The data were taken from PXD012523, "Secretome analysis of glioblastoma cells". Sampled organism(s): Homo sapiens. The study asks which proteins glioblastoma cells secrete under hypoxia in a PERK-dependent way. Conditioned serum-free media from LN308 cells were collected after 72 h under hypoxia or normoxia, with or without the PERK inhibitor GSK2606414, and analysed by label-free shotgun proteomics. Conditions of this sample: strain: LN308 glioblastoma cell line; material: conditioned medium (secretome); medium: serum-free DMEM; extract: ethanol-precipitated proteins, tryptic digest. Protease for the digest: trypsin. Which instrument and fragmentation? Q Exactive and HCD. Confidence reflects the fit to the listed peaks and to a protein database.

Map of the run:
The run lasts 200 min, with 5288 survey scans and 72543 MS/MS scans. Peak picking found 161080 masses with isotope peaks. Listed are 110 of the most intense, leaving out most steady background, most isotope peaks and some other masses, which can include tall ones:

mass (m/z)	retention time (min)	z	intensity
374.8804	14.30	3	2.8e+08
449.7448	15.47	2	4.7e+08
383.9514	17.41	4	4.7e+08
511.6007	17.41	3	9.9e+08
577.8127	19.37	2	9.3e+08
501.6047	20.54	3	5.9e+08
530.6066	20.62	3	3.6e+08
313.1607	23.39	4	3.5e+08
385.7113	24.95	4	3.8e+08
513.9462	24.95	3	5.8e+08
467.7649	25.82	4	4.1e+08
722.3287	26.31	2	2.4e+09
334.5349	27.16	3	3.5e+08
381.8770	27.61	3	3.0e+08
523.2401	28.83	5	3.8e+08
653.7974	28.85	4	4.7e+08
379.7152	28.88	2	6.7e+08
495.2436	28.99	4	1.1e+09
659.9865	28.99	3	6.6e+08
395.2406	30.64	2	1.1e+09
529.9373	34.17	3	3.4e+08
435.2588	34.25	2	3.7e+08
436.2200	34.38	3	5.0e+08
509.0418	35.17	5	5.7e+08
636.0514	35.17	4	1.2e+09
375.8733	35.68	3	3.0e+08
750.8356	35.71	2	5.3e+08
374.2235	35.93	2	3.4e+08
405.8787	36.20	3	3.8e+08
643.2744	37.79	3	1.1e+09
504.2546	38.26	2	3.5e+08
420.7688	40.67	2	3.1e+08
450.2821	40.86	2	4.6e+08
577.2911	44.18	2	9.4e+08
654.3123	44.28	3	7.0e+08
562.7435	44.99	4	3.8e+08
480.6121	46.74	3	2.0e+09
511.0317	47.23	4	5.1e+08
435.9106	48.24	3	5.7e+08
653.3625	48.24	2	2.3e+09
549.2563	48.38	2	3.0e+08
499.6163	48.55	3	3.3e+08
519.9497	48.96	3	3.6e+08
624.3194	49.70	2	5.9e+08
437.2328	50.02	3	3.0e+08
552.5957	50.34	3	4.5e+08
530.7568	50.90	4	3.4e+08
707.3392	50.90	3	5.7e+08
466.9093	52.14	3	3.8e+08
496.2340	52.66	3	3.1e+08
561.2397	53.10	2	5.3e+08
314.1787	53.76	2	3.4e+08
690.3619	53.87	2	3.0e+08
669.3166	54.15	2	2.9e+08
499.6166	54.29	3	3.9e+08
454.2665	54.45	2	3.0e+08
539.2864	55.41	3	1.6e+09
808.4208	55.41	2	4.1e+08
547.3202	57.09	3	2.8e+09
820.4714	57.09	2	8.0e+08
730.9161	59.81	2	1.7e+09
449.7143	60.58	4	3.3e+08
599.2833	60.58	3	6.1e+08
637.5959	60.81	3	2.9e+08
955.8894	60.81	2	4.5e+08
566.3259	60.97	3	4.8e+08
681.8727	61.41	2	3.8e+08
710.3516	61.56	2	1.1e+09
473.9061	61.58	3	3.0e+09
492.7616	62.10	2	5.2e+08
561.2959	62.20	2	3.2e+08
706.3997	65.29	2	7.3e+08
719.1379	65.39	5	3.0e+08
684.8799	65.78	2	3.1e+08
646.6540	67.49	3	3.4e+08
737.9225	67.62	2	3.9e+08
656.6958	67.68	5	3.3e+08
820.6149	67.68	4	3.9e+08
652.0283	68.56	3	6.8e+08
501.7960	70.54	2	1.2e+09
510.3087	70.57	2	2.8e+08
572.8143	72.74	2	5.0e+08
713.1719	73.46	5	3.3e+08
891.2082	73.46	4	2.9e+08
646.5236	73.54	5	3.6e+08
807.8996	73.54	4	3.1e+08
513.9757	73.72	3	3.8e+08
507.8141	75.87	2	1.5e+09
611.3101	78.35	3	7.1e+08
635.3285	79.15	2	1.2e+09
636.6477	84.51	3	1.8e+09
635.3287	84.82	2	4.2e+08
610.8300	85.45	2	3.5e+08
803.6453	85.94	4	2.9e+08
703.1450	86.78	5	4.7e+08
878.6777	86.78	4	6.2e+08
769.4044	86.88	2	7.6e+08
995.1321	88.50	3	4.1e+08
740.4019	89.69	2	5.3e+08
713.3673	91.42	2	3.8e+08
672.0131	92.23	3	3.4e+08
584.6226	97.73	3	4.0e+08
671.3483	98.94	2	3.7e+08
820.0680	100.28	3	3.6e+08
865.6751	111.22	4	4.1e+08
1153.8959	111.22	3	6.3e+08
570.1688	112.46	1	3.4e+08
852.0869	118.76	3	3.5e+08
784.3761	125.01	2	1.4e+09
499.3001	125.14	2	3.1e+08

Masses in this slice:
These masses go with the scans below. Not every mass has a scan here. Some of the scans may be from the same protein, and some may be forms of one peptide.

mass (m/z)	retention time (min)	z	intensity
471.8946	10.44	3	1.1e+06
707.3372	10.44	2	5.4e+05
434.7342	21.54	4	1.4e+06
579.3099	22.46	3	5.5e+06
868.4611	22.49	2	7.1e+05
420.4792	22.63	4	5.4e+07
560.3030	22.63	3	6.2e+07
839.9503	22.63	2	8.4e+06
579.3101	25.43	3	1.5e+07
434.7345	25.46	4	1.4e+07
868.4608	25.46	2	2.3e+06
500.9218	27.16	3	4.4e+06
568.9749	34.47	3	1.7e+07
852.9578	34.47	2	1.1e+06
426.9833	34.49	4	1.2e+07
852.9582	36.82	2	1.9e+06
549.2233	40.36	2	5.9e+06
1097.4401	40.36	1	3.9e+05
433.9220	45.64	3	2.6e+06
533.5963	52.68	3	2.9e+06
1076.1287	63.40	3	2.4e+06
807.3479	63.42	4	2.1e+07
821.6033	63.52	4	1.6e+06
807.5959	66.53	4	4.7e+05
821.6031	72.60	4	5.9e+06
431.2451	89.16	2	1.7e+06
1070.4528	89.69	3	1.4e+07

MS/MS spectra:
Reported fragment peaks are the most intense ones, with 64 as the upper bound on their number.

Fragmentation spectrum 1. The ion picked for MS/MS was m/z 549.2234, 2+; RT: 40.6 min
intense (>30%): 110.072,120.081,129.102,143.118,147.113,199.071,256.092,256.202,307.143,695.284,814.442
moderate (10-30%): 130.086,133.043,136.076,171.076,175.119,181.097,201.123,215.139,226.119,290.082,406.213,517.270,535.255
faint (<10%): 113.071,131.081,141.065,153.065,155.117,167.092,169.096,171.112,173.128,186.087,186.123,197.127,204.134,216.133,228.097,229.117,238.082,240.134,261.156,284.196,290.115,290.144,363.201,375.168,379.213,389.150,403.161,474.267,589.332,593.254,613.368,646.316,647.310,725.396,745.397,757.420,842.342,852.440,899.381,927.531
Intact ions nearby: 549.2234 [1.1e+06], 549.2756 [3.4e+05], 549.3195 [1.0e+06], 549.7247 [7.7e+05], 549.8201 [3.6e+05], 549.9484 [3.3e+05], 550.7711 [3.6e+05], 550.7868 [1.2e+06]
Leading candidate: (+26.02)-DGGFC(+57.02)EVC(+57.02)K (confidence 85%)
Protein: Prosaposin (PSAP, P07602)
Fragment assignments:
ion	m/z
y1-H2O	129.102
imm(F)	120.081
y2	307.143
b2	199.071
b3	256.092
y5	695.284
y1	147.113
a2	171.076
y1-NH3	130.086
imm(C(cam))	133.043
y3	406.213
y4	535.255
b4	403.161
internal-C(+57.02)EV	389.150
a4	375.168
y7	899.381
a3	228.097
b3-H2O	238.082
y2-NH3	290.115

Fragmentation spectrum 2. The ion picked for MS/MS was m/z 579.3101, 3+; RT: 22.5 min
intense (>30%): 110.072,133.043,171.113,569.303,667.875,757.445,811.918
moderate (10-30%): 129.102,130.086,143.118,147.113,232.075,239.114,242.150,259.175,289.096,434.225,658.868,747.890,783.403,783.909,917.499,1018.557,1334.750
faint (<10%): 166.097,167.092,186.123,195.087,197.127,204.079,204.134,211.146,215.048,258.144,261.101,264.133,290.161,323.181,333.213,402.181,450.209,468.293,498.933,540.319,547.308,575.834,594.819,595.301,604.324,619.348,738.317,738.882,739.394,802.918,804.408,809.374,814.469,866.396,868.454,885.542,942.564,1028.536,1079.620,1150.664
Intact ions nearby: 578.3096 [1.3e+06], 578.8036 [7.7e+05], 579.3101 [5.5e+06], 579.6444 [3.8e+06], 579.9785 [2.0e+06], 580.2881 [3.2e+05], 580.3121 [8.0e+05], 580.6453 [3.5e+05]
Leading candidate: IGAC(+57.02)PSAH(+57.02)KPLLGTEK (confidence 60%); else IGAC(+57.02)PSAHK(+57.02)PLLGTEK (confidence 15%)
Protein: Prosaposin (PSAP, P07602), if the peptide is right
Fragment assignments, taking the likeliest candidate:
ion	m/z
y12++	667.875
y15++	811.918
imm(H)	110.072
b2	171.113
imm(C(cam))	133.043
y7	757.445
y1-H2O	129.102
y1	147.113
y13++	747.890
internal-GAC(+57.02)	289.096
y1-NH3	130.086
b3	242.150
y14++ iso1	783.909
y12-H2O++	658.868
y14++	783.403
a2	143.118
y12	1334.750
internal-AC(+57.02)	232.075
y4	434.225
y9++	540.319
y15-H2O++	802.918
y8	885.542
y5	547.308
y9	1079.620
y13+++	498.933
b4	402.181
y11++	619.348
y2-H2O	258.144
internal-AC(+57.02)-CO	204.079
internal-H(+57.02)K	323.181
y13-H2O++	738.882
internal-PSAH(+57.02)	450.209
y10++	575.834
internal-PL	211.146
y10	1150.664

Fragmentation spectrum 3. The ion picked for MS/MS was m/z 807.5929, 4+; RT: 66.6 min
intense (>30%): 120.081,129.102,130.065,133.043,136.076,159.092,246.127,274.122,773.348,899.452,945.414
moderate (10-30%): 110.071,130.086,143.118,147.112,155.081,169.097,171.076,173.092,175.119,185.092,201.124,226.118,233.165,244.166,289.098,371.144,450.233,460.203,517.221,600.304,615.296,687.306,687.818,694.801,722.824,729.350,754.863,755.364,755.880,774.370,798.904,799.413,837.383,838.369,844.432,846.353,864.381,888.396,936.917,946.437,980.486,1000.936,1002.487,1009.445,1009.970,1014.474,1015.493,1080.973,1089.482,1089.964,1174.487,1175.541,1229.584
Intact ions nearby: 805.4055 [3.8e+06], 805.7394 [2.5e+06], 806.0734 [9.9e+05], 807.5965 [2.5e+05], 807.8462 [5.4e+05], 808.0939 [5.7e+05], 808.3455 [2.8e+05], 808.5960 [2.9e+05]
Leading candidate: C(+57.02)IWGPSYWC(+57.02)QNTETAAQC(+57.02)N(+0.98)AVEHC(+57.02)KR (confidence 98%)
Protein: Prosaposin (PSAP, P07602)
Fragment assignments:
ion	m/z
imm(W)	159.092
a2	246.127
imm(Y)	136.076
b2	274.122
a1	133.043
y13++	773.348
y16++	945.414
y7	899.452
y1	175.119
y4	600.304
y15++	888.396
y11++	687.306
b4	517.221
b7-H2O	846.353
b3	460.203
y17-NH3++	1000.936
y17++	1009.445
y12++	722.824
y5	729.350
y8	1014.474
imm(H)	110.071
internal-GP	155.081
b7	864.381
y7++	450.233
internal-C(+57.02)Q	289.098
internal-PS	185.092
internal-TA	173.092

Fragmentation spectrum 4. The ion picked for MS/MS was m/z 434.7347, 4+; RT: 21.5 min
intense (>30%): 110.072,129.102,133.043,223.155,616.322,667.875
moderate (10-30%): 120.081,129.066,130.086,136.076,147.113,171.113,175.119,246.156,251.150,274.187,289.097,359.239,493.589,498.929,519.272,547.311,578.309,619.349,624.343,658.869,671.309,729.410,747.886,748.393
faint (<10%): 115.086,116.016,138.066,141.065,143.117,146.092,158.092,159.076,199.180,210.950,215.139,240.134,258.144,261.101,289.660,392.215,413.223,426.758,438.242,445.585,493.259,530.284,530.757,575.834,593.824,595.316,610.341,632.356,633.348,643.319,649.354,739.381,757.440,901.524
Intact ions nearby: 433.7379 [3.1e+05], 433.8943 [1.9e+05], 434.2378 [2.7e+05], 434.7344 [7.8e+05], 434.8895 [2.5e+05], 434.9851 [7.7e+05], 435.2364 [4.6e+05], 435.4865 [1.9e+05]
Leading candidate: IGAC(+57.02)PSAH(+57.02)KPLLGTEK (confidence 55%); else IGAC(+57.02)PSAHK(+57.02)PLLGTEK (confidence 15%)
Protein: Prosaposin (PSAP, P07602), if the peptide is right
Fragment assignments, taking the likeliest candidate:
ion	m/z
imm(C(cam))	133.043
y12++	667.875
imm(H)	110.072
y1-H2O	129.102
y1	147.113
y1-NH3	130.086
y11++	619.349
internal-GAC(+57.02)	289.097
y12-H2O++	658.869
y13++ iso1	748.393
y13++	747.886
y13+++	498.929
internal-PSAH(+57.02)K	578.309
b2	171.113
y5	547.311
y2-H2O	258.144
y12+++	445.585
y10++	575.834
b11++	595.316
y13-NH3++	739.381
a2	143.117
y11-H2O++	610.341
y7	757.440
y5-NH3	530.284

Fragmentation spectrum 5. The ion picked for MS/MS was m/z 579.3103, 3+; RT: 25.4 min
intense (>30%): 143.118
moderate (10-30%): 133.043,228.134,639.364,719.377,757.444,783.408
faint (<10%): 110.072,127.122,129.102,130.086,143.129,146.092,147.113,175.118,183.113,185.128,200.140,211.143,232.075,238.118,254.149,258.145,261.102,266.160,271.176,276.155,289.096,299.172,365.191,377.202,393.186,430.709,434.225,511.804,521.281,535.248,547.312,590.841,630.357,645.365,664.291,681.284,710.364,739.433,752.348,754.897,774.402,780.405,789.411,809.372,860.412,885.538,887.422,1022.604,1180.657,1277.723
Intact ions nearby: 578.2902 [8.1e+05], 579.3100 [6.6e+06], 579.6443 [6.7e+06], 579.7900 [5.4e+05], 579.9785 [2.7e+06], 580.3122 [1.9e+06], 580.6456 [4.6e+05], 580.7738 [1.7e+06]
Leading candidate: (+57.02)-IGAC(+57.02)PSAHKPLLGTEK (confidence 85%)
Protein: Prosaposin (PSAP, P07602)
Fragment assignments:
ion	m/z
a1	143.118
y15++	783.408
y12++	639.364
y7	757.444
imm(C(cam))	133.043
b2	228.134
y13++	719.377
y1-H2O	129.102
y12	1277.723
internal-GAC(+57.02)	289.096
b3	299.172
y4	434.225
y14++	754.897
y8	885.538
imm(H)	110.072
y1	147.113
y5	547.312
y9	1022.604
internal-PSAHK	521.281
y12-H2O++	630.357
y1-NH3	130.086
internal-HK	266.160
a2	200.140
internal-PSAH	393.186
y2-H2O	258.145
a3	271.176
y15-H2O++	774.402
y7-H2O	739.433
internal-AC(+57.02)	232.075
y2	276.155
y3	377.202
internal-PL	211.143
y11++	590.841
y11	1180.657
y9++	511.804

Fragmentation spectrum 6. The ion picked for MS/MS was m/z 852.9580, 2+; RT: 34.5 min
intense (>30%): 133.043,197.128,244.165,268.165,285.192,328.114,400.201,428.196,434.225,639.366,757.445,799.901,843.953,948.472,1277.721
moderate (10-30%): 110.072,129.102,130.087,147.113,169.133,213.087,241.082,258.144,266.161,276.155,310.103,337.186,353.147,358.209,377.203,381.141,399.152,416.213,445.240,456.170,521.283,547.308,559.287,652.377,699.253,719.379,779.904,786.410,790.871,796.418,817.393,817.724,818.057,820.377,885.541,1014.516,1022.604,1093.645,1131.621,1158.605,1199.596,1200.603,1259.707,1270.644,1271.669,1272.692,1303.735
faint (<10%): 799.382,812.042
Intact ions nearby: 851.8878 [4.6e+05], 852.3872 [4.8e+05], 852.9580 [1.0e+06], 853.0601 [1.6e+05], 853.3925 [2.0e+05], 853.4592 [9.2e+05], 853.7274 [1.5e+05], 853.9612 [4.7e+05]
Relative to scan 5, the neutral mass is about 31.01 Da lighter. Recurring here: that scan's y4, y5, y7, y8, y9, y12, y12++ and y13++. Moved by the same mass: that scan's b2 to 197.128, b3 to 268.165.
Leading candidate: (+26.02)-IGAC(+57.02)PSAHKPLLGTEK (confidence 80%)
Protein: Prosaposin (PSAP, P07602), if the peptide is right
Fragment assignments:
ion	m/z
y7	757.445
y12	1277.721
b3	268.165
b4	428.196
y12++	639.366
imm(C(cam))	133.043
b2	197.128
a4	400.201
b9	948.472
y4	434.225
p-H2O++	843.953
y1-H2O	129.102
y8	885.541
y9	1022.604
y13++	719.379
y5	547.308
y1	147.113
b8	820.377
internal-PSAHK	521.283
a2	169.133
b15++	779.904
b11	1158.605
internal-HK	266.161
y12-H2O	1259.707
y4-H2O	416.213
y3	377.203
imm(H)	110.072
y2-H2O	258.144
y2	276.155
y10	1093.645
y1-NH3	130.087

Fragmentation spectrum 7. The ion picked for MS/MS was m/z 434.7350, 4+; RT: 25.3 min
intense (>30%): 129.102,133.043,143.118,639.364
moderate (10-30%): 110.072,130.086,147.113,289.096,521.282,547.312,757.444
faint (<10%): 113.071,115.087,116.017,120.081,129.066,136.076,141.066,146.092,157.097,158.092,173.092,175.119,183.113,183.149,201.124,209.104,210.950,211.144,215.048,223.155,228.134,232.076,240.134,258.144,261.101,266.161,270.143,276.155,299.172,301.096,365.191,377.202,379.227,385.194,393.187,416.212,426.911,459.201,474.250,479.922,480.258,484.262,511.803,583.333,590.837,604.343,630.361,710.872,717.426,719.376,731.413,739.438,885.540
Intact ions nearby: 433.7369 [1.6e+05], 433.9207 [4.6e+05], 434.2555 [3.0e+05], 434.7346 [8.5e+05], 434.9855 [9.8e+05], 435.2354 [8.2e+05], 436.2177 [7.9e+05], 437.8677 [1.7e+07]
Same neutral mass as scan 5, at another charge and at about the same time. Shared peaks include that scan's y3, y5, y7, y8, y9++, y11++, y12++ and y13++.
Leading candidate: (+57.02)-IGAC(+57.02)PSAHKPLLGTEK (confidence 70%)
Protein: Prosaposin (PSAP, P07602), if the peptide is right
Fragment assignments:
ion	m/z
a1	143.118
imm(C(cam))	133.043
y12++	639.364
y1-H2O	129.102
y7	757.444
imm(H)	110.072
y1	147.113
y5	547.312
y1-NH3	130.086
internal-GAC(+57.02)	289.096
internal-PSAHK	521.282
internal-GA	129.066
b2	228.134
internal-HK	266.161
y4-NH3++	209.104
y13++	719.376
y8	885.540
y12-H2O++	630.361
y2-H2O	258.144
y11++	590.837
internal-PSAH	393.187
y4-H2O	416.212
b3	299.172
y7++	379.227
y13+++ iso1	480.258
y2	276.155
y13+++	479.922
y9++	511.803
b4	459.201
y13-NH3++	710.872
internal-PL-CO	183.149
internal-AC(+57.02)	232.076
y3	377.202
internal-PL	211.144
y7-H2O	739.438

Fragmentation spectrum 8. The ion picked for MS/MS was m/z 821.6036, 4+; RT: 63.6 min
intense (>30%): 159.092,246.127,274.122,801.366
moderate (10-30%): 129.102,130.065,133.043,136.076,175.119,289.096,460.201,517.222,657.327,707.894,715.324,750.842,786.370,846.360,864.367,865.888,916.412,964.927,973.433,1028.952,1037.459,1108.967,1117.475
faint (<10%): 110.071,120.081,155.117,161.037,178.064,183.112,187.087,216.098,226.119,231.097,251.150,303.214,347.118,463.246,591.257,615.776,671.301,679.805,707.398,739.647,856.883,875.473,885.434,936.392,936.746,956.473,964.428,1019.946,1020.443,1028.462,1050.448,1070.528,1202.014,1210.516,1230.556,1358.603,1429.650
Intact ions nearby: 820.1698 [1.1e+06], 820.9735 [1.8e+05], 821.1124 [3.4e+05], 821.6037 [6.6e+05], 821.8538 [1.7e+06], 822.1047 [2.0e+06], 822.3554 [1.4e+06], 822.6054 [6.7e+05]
Against scan 3, this peptide measures about 56.04 Da heavier. Shared peaks include scan 3's b2, b3, b4, b7 and y1. Shifted by that mass, divided by the ion's charge: that scan's y11++ to 715.324, y12++ to 750.842, y13++ to 801.366, y15++ to 916.412, y16++ to 973.433.
Leading candidate: C(+57.02)IWGPSYWC(+57.02)QNTETAAQC(+57.02)NAVEH(+57.02)C(+57.02)KR (confidence 90%)
Protein: Prosaposin (PSAP, P07602)
Fragment assignments:
ion	m/z
a2	246.127
imm(W)	159.092
b2	274.122
y13++	801.366
y15++	916.412
y14++	865.888
y16++	973.433
a1	133.043
y11++	715.324
b4	517.222
imm(Y)	136.076
y1	175.119
y12++	750.842
y4	657.327
y17-NH3++	1028.952
y18++	1117.475
b3	460.201
b7	864.367
y5	786.370
y17++	1037.459
b7-H2O	846.360
y18-NH3++	1108.967
y16-NH3++	964.927
internal-C(+57.02)Q	289.096
y3	463.246
y9	1230.556
y16-H2O++	964.428
y14-H2O++	856.883
b8	1050.448
y19++	1210.516
y9++	615.776
y10++	679.805
y6	885.434
internal-WC(+57.02)	347.118
y10	1358.603
y11	1429.650
imm(H)	110.071
y17-H2O++	1028.462
internal-NT	216.098
y2	303.214
y7	956.473
y19-NH3++	1202.014
internal-TE	231.097

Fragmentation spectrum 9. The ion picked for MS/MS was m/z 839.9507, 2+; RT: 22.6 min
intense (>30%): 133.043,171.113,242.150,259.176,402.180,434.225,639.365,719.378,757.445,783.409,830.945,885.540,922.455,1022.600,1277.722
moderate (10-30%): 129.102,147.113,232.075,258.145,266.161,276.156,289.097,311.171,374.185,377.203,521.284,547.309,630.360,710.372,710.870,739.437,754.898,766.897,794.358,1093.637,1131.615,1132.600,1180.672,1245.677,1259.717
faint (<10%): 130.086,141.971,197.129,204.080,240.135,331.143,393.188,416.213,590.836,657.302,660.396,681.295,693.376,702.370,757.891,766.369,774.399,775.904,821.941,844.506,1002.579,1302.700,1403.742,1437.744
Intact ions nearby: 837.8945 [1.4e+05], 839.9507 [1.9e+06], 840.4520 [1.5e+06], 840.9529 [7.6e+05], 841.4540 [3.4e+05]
Compared with scan 5, the neutral mass is about 57.02 Da lighter. Recurring here: scan 5's y9, y11, y11++, y12, y12++, y13++, y14++ and y15++. Moved by the same mass: scan 5's b2 to 171.113, b3 to 242.150.
Leading candidate: IGAC(+57.02)PSAHKPLLGTEK (confidence 99%)
Protein: Prosaposin (PSAP, P07602)
Fragment assignments:
ion	m/z
y12	1277.722
y7	757.445
y12++	639.365
imm(C(cam))	133.043
y15++	783.409
y4	434.225
b9	922.455
y13++	719.378
b4	402.180
y9	1022.600
b3	242.150
y8	885.540
b2	171.113
p-H2O++	830.945
a4	374.185
b8	794.358
y5	547.309
internal-GAC(+57.02)	289.097
b12	1245.677
b11	1132.600
y14++	754.898
y1-H2O	129.102
b15++	766.897
internal-PSAHK	521.284
y13-NH3++	710.870
y2	276.156
y1	147.113
y2-H2O	258.145
internal-HK	266.161
y11	1180.672
y3	377.203
internal-AC(+57.02)	232.075
y13-H2O++	710.372
y10	1093.637
y12-H2O	1259.717
y12-H2O++	630.360
y7-H2O	739.437
y4-H2O	416.213
a8	766.369
internal-PSAH	393.188
y1-NH3	130.086
b13	1302.700
b7	657.302
y11++	590.836
b15-H2O++	757.891
internal-AC(+57.02)-CO	204.080
y15-H2O++	774.399
y6	660.396
b14-H2O++	693.376
y13	1437.744
b14	1403.742
b14++	702.370

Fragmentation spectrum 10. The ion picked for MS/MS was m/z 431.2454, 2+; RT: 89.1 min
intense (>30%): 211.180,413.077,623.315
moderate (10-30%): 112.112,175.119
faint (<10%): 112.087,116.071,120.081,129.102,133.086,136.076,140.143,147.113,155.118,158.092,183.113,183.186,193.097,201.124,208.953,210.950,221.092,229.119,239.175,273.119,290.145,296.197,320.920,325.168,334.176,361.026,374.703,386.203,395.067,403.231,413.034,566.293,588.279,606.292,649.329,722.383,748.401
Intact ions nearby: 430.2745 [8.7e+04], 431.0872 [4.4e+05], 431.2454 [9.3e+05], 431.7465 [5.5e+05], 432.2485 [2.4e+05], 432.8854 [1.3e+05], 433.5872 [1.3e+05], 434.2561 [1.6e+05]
Leading candidate: (+26.02)-LVGYLDR (confidence 80%)
Protein: Prosaposin (PSAP, P07602), if the peptide is right
Fragment assignments:
ion	m/z
y5	623.315
a2	211.180
y1	175.119
a1	112.112
b2	239.175
y2-NH3	273.119
y3	403.231
internal-GY	221.092
y4	566.293
y6	722.383
y5-NH3	606.292
y3-NH3	386.203
y1-NH3	158.092
b3	296.197
internal-GY-CO	193.097
y2	290.145
imm(Y)	136.076
internal-GYL	334.176
imm(R-NH3)	112.087
internal-LD	229.119
internal-LD-CO	201.124

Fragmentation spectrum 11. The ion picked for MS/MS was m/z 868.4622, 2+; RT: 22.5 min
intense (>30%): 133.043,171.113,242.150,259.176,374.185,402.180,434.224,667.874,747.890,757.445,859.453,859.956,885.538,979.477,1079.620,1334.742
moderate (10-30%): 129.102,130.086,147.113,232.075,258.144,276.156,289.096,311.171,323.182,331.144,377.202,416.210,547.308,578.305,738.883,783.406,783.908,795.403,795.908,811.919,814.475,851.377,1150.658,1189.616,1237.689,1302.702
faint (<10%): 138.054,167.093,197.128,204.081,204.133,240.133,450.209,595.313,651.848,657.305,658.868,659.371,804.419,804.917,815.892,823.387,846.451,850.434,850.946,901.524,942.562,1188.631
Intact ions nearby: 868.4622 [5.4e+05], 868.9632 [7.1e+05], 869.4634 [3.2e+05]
The same neutral mass as scan 5, at another charge, but 3 min earlier. A modification may sit on another residue here, which would move the fragments between the two sites. Shared peaks include that scan's y1, y2, y3, y4, y5, y7 and y8.
Leading candidate: IGAC(+57.02)PSAH(+57.02)KPLLGTEK (confidence 75%)
Protein: Prosaposin (PSAP, P07602), if the peptide is right
Fragment assignments:
ion	m/z
y7	757.445
y12++	667.874
y12	1334.742
imm(C(cam))	133.043
y4	434.224
b9	979.477
p-NH3++	859.956
b4	402.180
b3	242.150
b2	171.113
a4	374.185
y13++	747.890
p-H2O++	859.453
y9	1079.620
y8	885.538
y15++	811.919
y5	547.308
b8	851.377
internal-PSAH(+57.02)K	578.305
b12	1302.702
internal-GAC(+57.02)	289.096
b15++ iso1	795.908
b11	1189.616
y14++ iso1	783.908
y14++	783.406
y1-H2O	129.102
internal-H(+57.02)K	323.182
y2-H2O	258.144
y3	377.202
y1	147.113
y2	276.156
y4-H2O	416.210
b15++	795.403
internal-AC(+57.02)	232.075
y11	1237.689
y1-NH3	130.086
y13-H2O++	738.883
y10	1150.658
a8	823.387
y12-H2O++ iso1	659.371
internal-AC(+57.02)-CO	204.081
b12++	651.848
y12-H2O++	658.868
b7	657.305
internal-PSAH(+57.02)	450.209
b11++	595.313

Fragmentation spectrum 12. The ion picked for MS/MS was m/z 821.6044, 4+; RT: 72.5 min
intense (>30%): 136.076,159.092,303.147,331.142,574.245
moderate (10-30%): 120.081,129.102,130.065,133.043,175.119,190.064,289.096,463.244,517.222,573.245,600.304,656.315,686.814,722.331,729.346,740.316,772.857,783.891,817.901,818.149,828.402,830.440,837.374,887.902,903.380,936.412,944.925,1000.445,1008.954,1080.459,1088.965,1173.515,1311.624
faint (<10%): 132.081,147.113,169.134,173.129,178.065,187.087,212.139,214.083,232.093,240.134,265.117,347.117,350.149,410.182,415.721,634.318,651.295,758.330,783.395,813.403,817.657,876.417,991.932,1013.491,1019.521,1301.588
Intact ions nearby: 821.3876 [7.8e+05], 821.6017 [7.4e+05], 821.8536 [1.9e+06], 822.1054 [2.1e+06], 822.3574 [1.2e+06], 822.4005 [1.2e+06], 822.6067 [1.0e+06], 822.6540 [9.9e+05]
Compared with scan 3, the neutral mass is about 56.05 Da heavier. The peaks in common include scan 3's y1, y4 and y5.
Leading candidate: (+57.02)-C(+57.02)IWGPSYWC(+57.02)QNTETAAQC(+57.02)NAVEHC(+57.02)KR (confidence 75%)
Protein: Prosaposin (PSAP, P07602), if the peptide is right
Fragment assignments:
ion	m/z
imm(W)	159.092
a2	303.147
b2	331.142
imm(Y)	136.076
b4	574.245
b3	517.222
y13++	772.857
y16++	944.925
a1	190.064
y15++	887.902
y17-NH3++	1000.445
y1	175.119
b7-H2O	903.380
imm(C(cam))	133.043
y14++	837.374
y5	729.346
y18++	1088.965
y9	1173.515
y4	600.304
y16-NH3++	936.412
y18-NH3++	1080.459
y12++	722.331
y11++	686.814
y17++	1008.954
internal-C(+57.02)Q	289.096
y3	463.244
b6-H2O	740.316
y10	1301.588
y8	1013.491
internal-WC(+57.02)	347.117
b6	758.330
internal-YW	350.149
y10++	651.295

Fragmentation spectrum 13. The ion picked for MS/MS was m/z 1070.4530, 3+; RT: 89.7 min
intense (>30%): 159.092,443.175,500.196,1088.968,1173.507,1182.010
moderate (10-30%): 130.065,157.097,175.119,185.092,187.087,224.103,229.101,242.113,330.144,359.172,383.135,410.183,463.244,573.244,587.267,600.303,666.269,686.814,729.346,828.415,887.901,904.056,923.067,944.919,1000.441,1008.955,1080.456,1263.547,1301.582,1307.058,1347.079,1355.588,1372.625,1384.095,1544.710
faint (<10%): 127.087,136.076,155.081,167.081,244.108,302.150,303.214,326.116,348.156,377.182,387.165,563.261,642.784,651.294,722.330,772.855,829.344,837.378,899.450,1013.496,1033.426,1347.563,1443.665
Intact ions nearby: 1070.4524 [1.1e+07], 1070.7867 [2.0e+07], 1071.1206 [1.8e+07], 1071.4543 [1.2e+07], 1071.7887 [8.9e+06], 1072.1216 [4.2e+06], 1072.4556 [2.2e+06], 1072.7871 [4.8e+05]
Against scan 8, this peptide measures about 74.05 Da lighter. The peaks in common include that scan's y1, y2 and y3. Moved by the same mass: scan 8's b4 to 443.175 (b3 here).
Leading candidate: C(+39.99)IWGPSYWC(+57.02)QNTETAAQC(+57.02)NAVEHC(+57.02)KR (confidence 70%)
Protein: Prosaposin (PSAP, P07602), if the peptide is right
Fragment assignments:
ion	m/z
imm(W)	159.092
y19++	1182.010
b4	500.196
y18++	1088.968
b3	443.175
y4	600.303
y5	729.346
y20++	1263.547
y22++	1355.588
b6-H2O	666.269
y1	175.119
internal-GPS-H2O	224.103
y16++	944.919
y17++	1008.955
internal-GPS	242.113
y23++	1384.095
y3	463.244
y17-NH3++	1000.441
y18-NH3++	1080.456
y23+++	923.067
y11	1372.625
internal-PSY-H2O	330.144
y11++	686.814
y6	828.415
internal-PS	185.092
y10	1301.582
y9++	587.267
internal-PS-CO	157.097
y21++	1307.058
y15++	887.901
y13	1544.710
y22-NH3++	1347.079
a2	229.101
internal-WG	244.108
y10++	651.294
y13++	772.855
y8	1013.496
y14++	837.378
imm(Y)	136.076
internal-PSY	348.156
internal-GP	155.081
y12++	722.330
y12	1443.665
y7	899.450
internal-PS-H2O	167.081
internal-GP-CO	127.087
b8	1033.426
y10-NH3++	642.784
y2	303.214

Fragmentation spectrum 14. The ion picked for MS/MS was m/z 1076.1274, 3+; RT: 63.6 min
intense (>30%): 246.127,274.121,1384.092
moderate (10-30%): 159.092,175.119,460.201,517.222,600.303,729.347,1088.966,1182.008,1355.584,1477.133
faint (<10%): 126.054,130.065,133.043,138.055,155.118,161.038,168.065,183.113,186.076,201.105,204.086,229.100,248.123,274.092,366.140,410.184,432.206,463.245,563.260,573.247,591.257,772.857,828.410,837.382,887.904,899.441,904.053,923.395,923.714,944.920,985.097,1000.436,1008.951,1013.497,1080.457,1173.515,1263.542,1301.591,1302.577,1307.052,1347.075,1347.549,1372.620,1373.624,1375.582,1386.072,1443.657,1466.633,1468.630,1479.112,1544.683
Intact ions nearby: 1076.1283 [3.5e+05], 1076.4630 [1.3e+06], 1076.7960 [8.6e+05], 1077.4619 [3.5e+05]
Against scan 8, this peptide measures about 57.02 Da lighter. Recurring here: scan 8's b2, b3, b4, y1 and y3. Shifted by that mass: that scan's y4 to 600.303, y5 to 729.347, y6 to 828.410, y7 to 899.441, y9 to 1173.515.
Leading candidate: C(+57.02)IWGPSYWC(+57.02)QNTETAAQC(+57.02)NAVEHC(+57.02)KR (confidence 99%)
Protein: Prosaposin (PSAP, P07602)
Fragment assignments:
ion	m/z
a2	246.127
b2	274.121
y23++	1384.092
y22++	1355.584
b4	517.222
y19++	1182.008
y24++	1477.133
imm(W)	159.092
y1	175.119
b3	460.201
y18++	1088.966
y5	729.347
y4	600.303
y9	1173.515
y20++	1263.542
a1	133.043
y23-NH3++	1375.582
y3	463.245
y24-NH3++	1468.630
y22-NH3++	1347.075
y11 iso1	1373.624
y16++	944.920
y10	1301.591
y21++	1307.052
y18-NH3++	1080.457
y8	1013.497
y17++	1008.951
y11	1372.620
y17-NH3++	1000.436
y13++	772.857
y6	828.410
y12	1443.657
y15++	887.904
y14++	837.382
y7	899.441
a3	432.206

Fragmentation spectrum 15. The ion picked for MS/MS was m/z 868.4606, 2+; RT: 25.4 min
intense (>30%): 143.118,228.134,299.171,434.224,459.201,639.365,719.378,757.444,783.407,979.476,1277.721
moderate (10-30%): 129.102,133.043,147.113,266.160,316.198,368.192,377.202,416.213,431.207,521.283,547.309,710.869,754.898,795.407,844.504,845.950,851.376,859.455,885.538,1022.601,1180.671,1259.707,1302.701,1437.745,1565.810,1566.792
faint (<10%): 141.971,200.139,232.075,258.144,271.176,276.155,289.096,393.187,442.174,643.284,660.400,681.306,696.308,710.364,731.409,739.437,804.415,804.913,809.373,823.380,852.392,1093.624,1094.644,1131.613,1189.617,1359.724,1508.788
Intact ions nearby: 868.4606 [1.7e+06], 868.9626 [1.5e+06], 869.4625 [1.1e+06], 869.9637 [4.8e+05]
The same neutral mass as scan 5, at another charge and at about the same time. Recurring here: scan 5's y8, y9, y11, y12, y12++, y13++, y14++ and y15++.
Leading candidate: (+57.02)-IGAC(+57.02)PSAHKPLLGTEK (confidence 90%)
Protein: Prosaposin (PSAP, P07602)
Fragment assignments:
ion	m/z
a1	143.118
y12	1277.721
b3	299.171
y7	757.444
b2	228.134
b4	459.201
y4	434.224
y13++	719.378
b9	979.476
y15++	783.407
y12++	639.365
a4	431.207
y9	1022.601
y8	885.538
p-H2O++	859.455
y5	547.309
b8	851.376
y15	1565.810
y13	1437.745
y14++	754.898
imm(C(cam))	133.043
internal-PSAHK	521.283
y1-H2O	129.102
b12	1302.701
y1	147.113
y12-H2O	1259.707
y4-H2O	416.213
y13-NH3++	710.869
y3	377.202
internal-HK	266.160
y11	1180.671
b15++	795.407
y2-H2O	258.144
internal-GAC(+57.02)	289.096
y2	276.155
a3	271.176
y14	1508.788
b11	1189.617
y7-H2O	739.437
a2	200.139
b7-H2O	696.308
internal-AC(+57.02)	232.075
b13	1359.724
internal-PSAH	393.187
b6	643.284

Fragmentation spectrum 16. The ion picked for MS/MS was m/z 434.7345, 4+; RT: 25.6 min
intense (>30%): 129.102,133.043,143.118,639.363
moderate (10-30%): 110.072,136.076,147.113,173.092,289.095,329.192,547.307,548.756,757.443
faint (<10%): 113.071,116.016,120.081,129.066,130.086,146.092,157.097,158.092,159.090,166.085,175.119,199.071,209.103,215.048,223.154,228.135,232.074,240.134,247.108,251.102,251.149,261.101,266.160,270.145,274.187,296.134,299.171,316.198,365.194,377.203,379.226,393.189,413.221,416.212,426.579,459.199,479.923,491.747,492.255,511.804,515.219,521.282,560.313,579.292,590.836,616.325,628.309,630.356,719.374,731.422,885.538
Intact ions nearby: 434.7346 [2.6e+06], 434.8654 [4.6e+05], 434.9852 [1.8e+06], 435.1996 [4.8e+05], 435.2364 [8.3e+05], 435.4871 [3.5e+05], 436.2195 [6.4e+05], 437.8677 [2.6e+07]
The same neutral mass as scan 5, at another charge and at about the same time. The peaks in common include scan 5's y3, y5, y7, y8, y9++, y11++, y12++ and y13++.
Leading candidate: (+57.02)-IGAC(+57.02)PSAHKPLLGTEK (confidence 70%)
Protein: Prosaposin (PSAP, P07602), if the peptide is right
Fragment assignments:
ion	m/z
a1	143.118
imm(C(cam))	133.043
y12++	639.363
y1-H2O	129.102
y7	757.443
imm(H)	110.072
y1	147.113
y5	547.307
internal-GAC(+57.02)	289.095
internal-GA	129.066
y1-NH3	130.086
internal-PSAHK	521.282
b2	228.135
y12-H2O++	630.356
y13++	719.374
y9++	511.804
y13+++	479.923
internal-HK	266.160
y7++	379.226
internal-PSAH	393.189
y4-NH3++	209.103
y3	377.203
y8	885.538
internal-SAH	296.134
y11++	590.836
b3	299.171
internal-AC(+57.02)	232.074
y4-H2O	416.212
b4	459.199
y12+++	426.579

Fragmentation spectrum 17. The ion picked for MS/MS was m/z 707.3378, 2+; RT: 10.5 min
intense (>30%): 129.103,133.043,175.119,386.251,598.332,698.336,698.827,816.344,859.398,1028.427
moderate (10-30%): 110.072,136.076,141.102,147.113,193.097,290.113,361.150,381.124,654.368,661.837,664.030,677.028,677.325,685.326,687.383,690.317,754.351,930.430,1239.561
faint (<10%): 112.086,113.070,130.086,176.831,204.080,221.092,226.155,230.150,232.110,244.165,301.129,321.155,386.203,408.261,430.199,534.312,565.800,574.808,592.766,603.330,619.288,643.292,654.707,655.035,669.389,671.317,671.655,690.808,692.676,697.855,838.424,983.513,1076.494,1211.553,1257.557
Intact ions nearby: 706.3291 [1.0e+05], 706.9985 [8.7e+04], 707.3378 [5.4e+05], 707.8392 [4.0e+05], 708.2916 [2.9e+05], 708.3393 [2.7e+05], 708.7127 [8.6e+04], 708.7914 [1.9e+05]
Leading candidate: KTRPDGNC(+57.02)FYR (confidence 99%)
Protein: Ubiquitin thioesterase OTUB1 (OTUB1, Q96FW1)
Fragment assignments:
ion	m/z
p-NH3++	698.827
y6	816.344
b5	598.332
y1	175.119
p-H2O++	698.336
y8	1028.427
b3	386.251
imm(C(cam))	133.043
imm(Y)	136.076
b10	1239.561
imm(R-NH3)	112.086
y10++	643.292
y9++	592.766
y2-NH3	321.155
b9	1076.494
b2	230.150

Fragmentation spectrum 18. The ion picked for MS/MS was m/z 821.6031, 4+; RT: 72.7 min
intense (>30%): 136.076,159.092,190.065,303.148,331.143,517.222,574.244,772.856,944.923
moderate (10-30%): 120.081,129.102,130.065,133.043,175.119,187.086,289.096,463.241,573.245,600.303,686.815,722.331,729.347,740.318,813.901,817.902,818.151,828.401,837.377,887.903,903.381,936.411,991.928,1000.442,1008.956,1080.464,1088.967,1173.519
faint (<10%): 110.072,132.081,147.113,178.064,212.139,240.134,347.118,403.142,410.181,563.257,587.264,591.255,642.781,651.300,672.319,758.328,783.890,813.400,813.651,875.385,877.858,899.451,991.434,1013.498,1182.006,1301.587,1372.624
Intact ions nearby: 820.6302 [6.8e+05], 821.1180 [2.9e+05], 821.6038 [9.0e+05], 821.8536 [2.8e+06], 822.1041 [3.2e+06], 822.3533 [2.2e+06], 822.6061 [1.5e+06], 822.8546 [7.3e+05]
Relative to scan 14, the neutral mass is about 57.02 Da heavier. Recurring here: that scan's y11, y13++, y14++, y15++, y16++, y17++, y18++ and y19++. Shifted by that mass: scan 14's b2 to 331.143, b3 to 517.222, b4 to 574.244.
Leading candidate: (+57.02)-C(+57.02)IWGPSYWC(+57.02)QNTETAAQC(+57.02)NAVEHC(+57.02)KR (confidence 75%)
Protein: Prosaposin (PSAP, P07602), if the peptide is right
Fragment assignments:
ion	m/z
imm(W)	159.092
a2	303.148
b2	331.143
b4	574.244
imm(Y)	136.076
y16++	944.923
b3	517.222
a1	190.065
y13++	772.856
y15++	887.903
imm(C(cam))	133.043
y17-NH3++	1000.442
y14++	837.377
y1	175.119
y18++	1088.967
b7-H2O	903.381
y9	1173.519
y4	600.303
y16-NH3++	936.411
y11++	686.815
internal-C(+57.02)Q	289.096
y5	729.347
y12++	722.331
y17++	1008.956
y18-NH3++	1080.464
b6-H2O	740.318
y3	463.241
y10++	651.300
y10	1301.587
y19++	1182.006
imm(H)	110.072
y11	1372.624
y7	899.451
b6	758.328
y8	1013.498
y9++	587.264
internal-WC(+57.02)	347.118
y10-NH3++	642.781
internal-C(+57.02)QN	403.142

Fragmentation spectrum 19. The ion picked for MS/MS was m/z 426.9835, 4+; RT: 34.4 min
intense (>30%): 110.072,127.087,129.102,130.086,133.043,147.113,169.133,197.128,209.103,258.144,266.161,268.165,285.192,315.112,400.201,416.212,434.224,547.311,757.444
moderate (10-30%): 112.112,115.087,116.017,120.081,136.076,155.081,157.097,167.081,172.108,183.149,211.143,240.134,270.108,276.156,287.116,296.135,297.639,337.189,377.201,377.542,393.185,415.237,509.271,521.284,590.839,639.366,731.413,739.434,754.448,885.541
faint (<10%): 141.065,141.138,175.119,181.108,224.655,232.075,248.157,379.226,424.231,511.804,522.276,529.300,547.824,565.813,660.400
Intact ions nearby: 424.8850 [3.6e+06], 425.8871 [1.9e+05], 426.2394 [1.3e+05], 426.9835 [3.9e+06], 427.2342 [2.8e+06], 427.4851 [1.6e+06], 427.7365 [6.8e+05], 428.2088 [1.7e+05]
Relative to scan 9, the neutral mass is about 26.02 Da heavier. Shared peaks include that scan's y2, y3, y4, y5, y7, y8, y11++ and y12++. Shifted by that mass: that scan's b2 to 197.128, b3 to 268.165.
Leading candidate: (+26.02)-IGAC(+57.02)PSAHKPLLGTEK (confidence 85%)
Protein: Prosaposin (PSAP, P07602)
Fragment assignments:
ion	m/z
imm(C(cam))	133.043
y1-H2O	129.102
y4	434.224
b2	197.128
y7	757.444
imm(H)	110.072
b3	268.165
y5	547.311
y1	147.113
y1-NH3	130.086
y4-NH3++	209.103
y4-H2O	416.212
y2-H2O	258.144
internal-HK	266.161
a2	169.133
y12++	639.366
internal-PSAHK	521.284
y2	276.156
a1	112.112
internal-PL-CO	183.149
y8	885.541
y3	377.201
internal-PL	211.143
y7-H2O	739.434
y11++	590.839
internal-SAH	296.135
y9++	511.804
y7++	379.226
internal-SAHK	424.231
y5-H2O	529.300
internal-AC(+57.02)	232.075

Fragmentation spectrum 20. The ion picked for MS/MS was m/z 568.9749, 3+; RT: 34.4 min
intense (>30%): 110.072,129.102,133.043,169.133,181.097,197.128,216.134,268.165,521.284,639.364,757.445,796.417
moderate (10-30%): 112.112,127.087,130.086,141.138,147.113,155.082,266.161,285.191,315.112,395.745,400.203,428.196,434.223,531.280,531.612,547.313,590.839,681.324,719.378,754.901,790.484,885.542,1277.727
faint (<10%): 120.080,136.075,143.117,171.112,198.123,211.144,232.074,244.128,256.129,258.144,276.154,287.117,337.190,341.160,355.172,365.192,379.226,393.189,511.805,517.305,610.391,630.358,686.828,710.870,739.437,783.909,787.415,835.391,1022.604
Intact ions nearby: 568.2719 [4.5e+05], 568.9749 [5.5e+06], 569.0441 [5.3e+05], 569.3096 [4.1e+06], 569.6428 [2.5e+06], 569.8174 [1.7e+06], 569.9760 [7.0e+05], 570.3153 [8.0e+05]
Leading candidate: (+26.02)-IGAC(+57.02)PSAHKPLLGTEK (confidence 45%)
Protein: Prosaposin (PSAP, P07602), if the peptide is right
Fragment assignments:
ion	m/z
y7	757.445
b2	197.128
y12++	639.364
imm(C(cam))	133.043
internal-PSAHK	521.284
a2	169.133
y1-H2O	129.102
b3	268.165
imm(H)	110.072
y13++	719.378
y1	147.113
b4	428.196
a4	400.203
y5	547.313
internal-HK	266.161
y8	885.542
a1	112.112
y1-NH3	130.086
y4	434.223
y14++	754.901
y12	1277.727
y11++	590.839
internal-PSAH	393.189
y9++	511.805
internal-LG-CO	143.117
y13-NH3++	710.870
y12-H2O++	630.358
internal-AC(+57.02)	232.074
internal-PL	211.144
y2-H2O	258.144
y7++	379.226
internal-LG	171.112
y9	1022.604
y2	276.154
y7-H2O	739.437
internal-PSA	256.129

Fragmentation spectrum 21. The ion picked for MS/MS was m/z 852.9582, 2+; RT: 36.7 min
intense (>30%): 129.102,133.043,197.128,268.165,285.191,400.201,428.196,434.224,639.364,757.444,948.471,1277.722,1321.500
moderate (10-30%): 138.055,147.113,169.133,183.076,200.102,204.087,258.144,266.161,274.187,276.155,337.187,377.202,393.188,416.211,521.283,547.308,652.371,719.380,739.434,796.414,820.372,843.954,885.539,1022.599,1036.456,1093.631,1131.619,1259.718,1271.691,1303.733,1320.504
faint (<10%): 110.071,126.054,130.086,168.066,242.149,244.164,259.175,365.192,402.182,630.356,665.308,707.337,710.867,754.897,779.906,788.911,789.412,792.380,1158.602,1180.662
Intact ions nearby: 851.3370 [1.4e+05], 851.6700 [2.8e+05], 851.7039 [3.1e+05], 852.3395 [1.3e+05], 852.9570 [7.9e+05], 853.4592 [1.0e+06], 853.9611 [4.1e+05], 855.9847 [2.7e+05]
Same neutral mass as scan 19, at another charge, but 2 min later. The peaks in common include that scan's y1, y2, y3, y4, y5, y7, y8 and y12++.
Leading candidate: (+26.02)-IGAC(+57.02)PSAHKPLLGTEK (confidence 75%)
Protein: Prosaposin (PSAP, P07602), if the peptide is right
Fragment assignments:
ion	m/z
y7	757.444
y12	1277.722
b3	268.165
imm(C(cam))	133.043
b4	428.196
y12++	639.364
a4	400.201
b2	197.128
y4	434.224
b9	948.471
y1-H2O	129.102
p-H2O++	843.954
y9	1022.599
y8	885.539
y13++	719.380
y5	547.308
y1	147.113
internal-PSAHK	521.283
internal-HK	266.161
b8	820.372
y2	276.155
y2-H2O	258.144
a2	169.133
y3	377.202
b12	1271.691
y12-H2O	1259.718
y7-H2O	739.434
y4-H2O	416.211
y10	1093.631
internal-PSAH	393.188
b15++	779.906
y12-H2O++	630.356
y13-NH3++	710.867
y1-NH3	130.086
y11	1180.662
b11	1158.602
y14++	754.897
imm(H)	110.071
b7-H2O	665.308
a8	792.380

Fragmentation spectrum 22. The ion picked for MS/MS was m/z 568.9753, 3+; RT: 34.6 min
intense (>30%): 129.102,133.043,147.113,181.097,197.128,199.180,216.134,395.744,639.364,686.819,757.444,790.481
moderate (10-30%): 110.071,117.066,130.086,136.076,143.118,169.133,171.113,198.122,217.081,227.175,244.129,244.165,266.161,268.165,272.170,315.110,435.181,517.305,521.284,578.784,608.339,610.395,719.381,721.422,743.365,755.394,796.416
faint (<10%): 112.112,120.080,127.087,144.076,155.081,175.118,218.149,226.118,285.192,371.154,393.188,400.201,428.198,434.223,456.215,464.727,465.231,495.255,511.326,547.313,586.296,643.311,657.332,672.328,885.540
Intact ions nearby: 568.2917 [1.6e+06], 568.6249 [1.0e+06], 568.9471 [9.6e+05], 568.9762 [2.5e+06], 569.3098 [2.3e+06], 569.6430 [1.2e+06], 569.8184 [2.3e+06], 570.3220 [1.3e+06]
The same neutral mass as scan 19, in a different charge state and at about the same time. Shared peaks include that scan's b2, b3, y1, y4, y5, y7, y8 and y12++.
Leading candidate: (+26.02)-IGAC(+57.02)PSAHKPLLGTEK (confidence 55%)
Protein: Prosaposin (PSAP, P07602), if the peptide is right
Fragment assignments:
ion	m/z
y1-H2O	129.102
b2	197.128
y7	757.444
y12++	639.364
imm(C(cam))	133.043
y1	147.113
y1-NH3	130.086
a2	169.133
imm(H)	110.071
b3	268.165
internal-PSAHK	521.284
y13++	719.381
y4	434.223
a1	112.112
y5	547.313
b4	428.198
a4	400.201
y8	885.540
internal-PSAH	393.188

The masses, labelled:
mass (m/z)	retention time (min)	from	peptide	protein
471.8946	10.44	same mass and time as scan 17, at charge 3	KTRPDGNC(+57.02)FYR	OTUB1
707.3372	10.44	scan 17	KTRPDGNC(+57.02)FYR	OTUB1
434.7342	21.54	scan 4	IGAC(+57.02)PSAH(+57.02)KPLLGTEK (uncertain)	PSAP, if the peptide is right
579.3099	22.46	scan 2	IGAC(+57.02)PSAH(+57.02)KPLLGTEK (uncertain)	PSAP, if the peptide is right
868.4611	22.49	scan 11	IGAC(+57.02)PSAH(+57.02)KPLLGTEK (uncertain)	PSAP, if the peptide is right
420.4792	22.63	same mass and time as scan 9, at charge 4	IGAC(+57.02)PSAHKPLLGTEK	PSAP
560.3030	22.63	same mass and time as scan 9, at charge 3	IGAC(+57.02)PSAHKPLLGTEK	PSAP
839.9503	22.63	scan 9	IGAC(+57.02)PSAHKPLLGTEK	PSAP
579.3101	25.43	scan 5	(+57.02)-IGAC(+57.02)PSAHKPLLGTEK	PSAP
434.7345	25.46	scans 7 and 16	(+57.02)-IGAC(+57.02)PSAHKPLLGTEK (uncertain)	PSAP, if the peptide is right
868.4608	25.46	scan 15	(+57.02)-IGAC(+57.02)PSAHKPLLGTEK	PSAP
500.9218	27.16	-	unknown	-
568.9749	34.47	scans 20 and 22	(+26.02)-IGAC(+57.02)PSAHKPLLGTEK (uncertain)	PSAP, if the peptide is right
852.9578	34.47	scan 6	(+26.02)-IGAC(+57.02)PSAHKPLLGTEK (uncertain)	PSAP, if the peptide is right
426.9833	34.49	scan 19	(+26.02)-IGAC(+57.02)PSAHKPLLGTEK	PSAP
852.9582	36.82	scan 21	(+26.02)-IGAC(+57.02)PSAHKPLLGTEK (uncertain)	PSAP, if the peptide is right
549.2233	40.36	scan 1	(+26.02)-DGGFC(+57.02)EVC(+57.02)K	PSAP
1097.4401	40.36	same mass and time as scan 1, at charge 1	(+26.02)-DGGFC(+57.02)EVC(+57.02)K	PSAP
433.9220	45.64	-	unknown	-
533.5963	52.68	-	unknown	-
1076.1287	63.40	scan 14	C(+57.02)IWGPSYWC(+57.02)QNTETAAQC(+57.02)NAVEHC(+57.02)KR	PSAP
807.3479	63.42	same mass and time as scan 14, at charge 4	C(+57.02)IWGPSYWC(+57.02)QNTETAAQC(+57.02)NAVEHC(+57.02)KR	PSAP
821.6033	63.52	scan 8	C(+57.02)IWGPSYWC(+57.02)QNTETAAQC(+57.02)NAVEH(+57.02)C(+57.02)KR	PSAP
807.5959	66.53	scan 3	C(+57.02)IWGPSYWC(+57.02)QNTETAAQC(+57.02)N(+0.98)AVEHC(+57.02)KR	PSAP
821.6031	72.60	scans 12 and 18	(+57.02)-C(+57.02)IWGPSYWC(+57.02)QNTETAAQC(+57.02)NAVEHC(+57.02)KR (uncertain)	PSAP, if the peptide is right
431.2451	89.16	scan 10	(+26.02)-LVGYLDR (uncertain)	PSAP, if the peptide is right
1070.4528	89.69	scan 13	C(+39.99)IWGPSYWC(+57.02)QNTETAAQC(+57.02)NAVEHC(+57.02)KR (uncertain)	PSAP, if the peptide is right

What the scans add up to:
- Scans 1, 3, 5, 8, 9, 14, 15 and 19: 3 peptides of Prosaposin (PSAP, P07602). These scans cover residues 405-413 and 479-520 of its 524 residues. Scans 2, 4, 6, 7, 10, 11, 12, 13, 16, 18, 20, 21 and 22 may belong here too.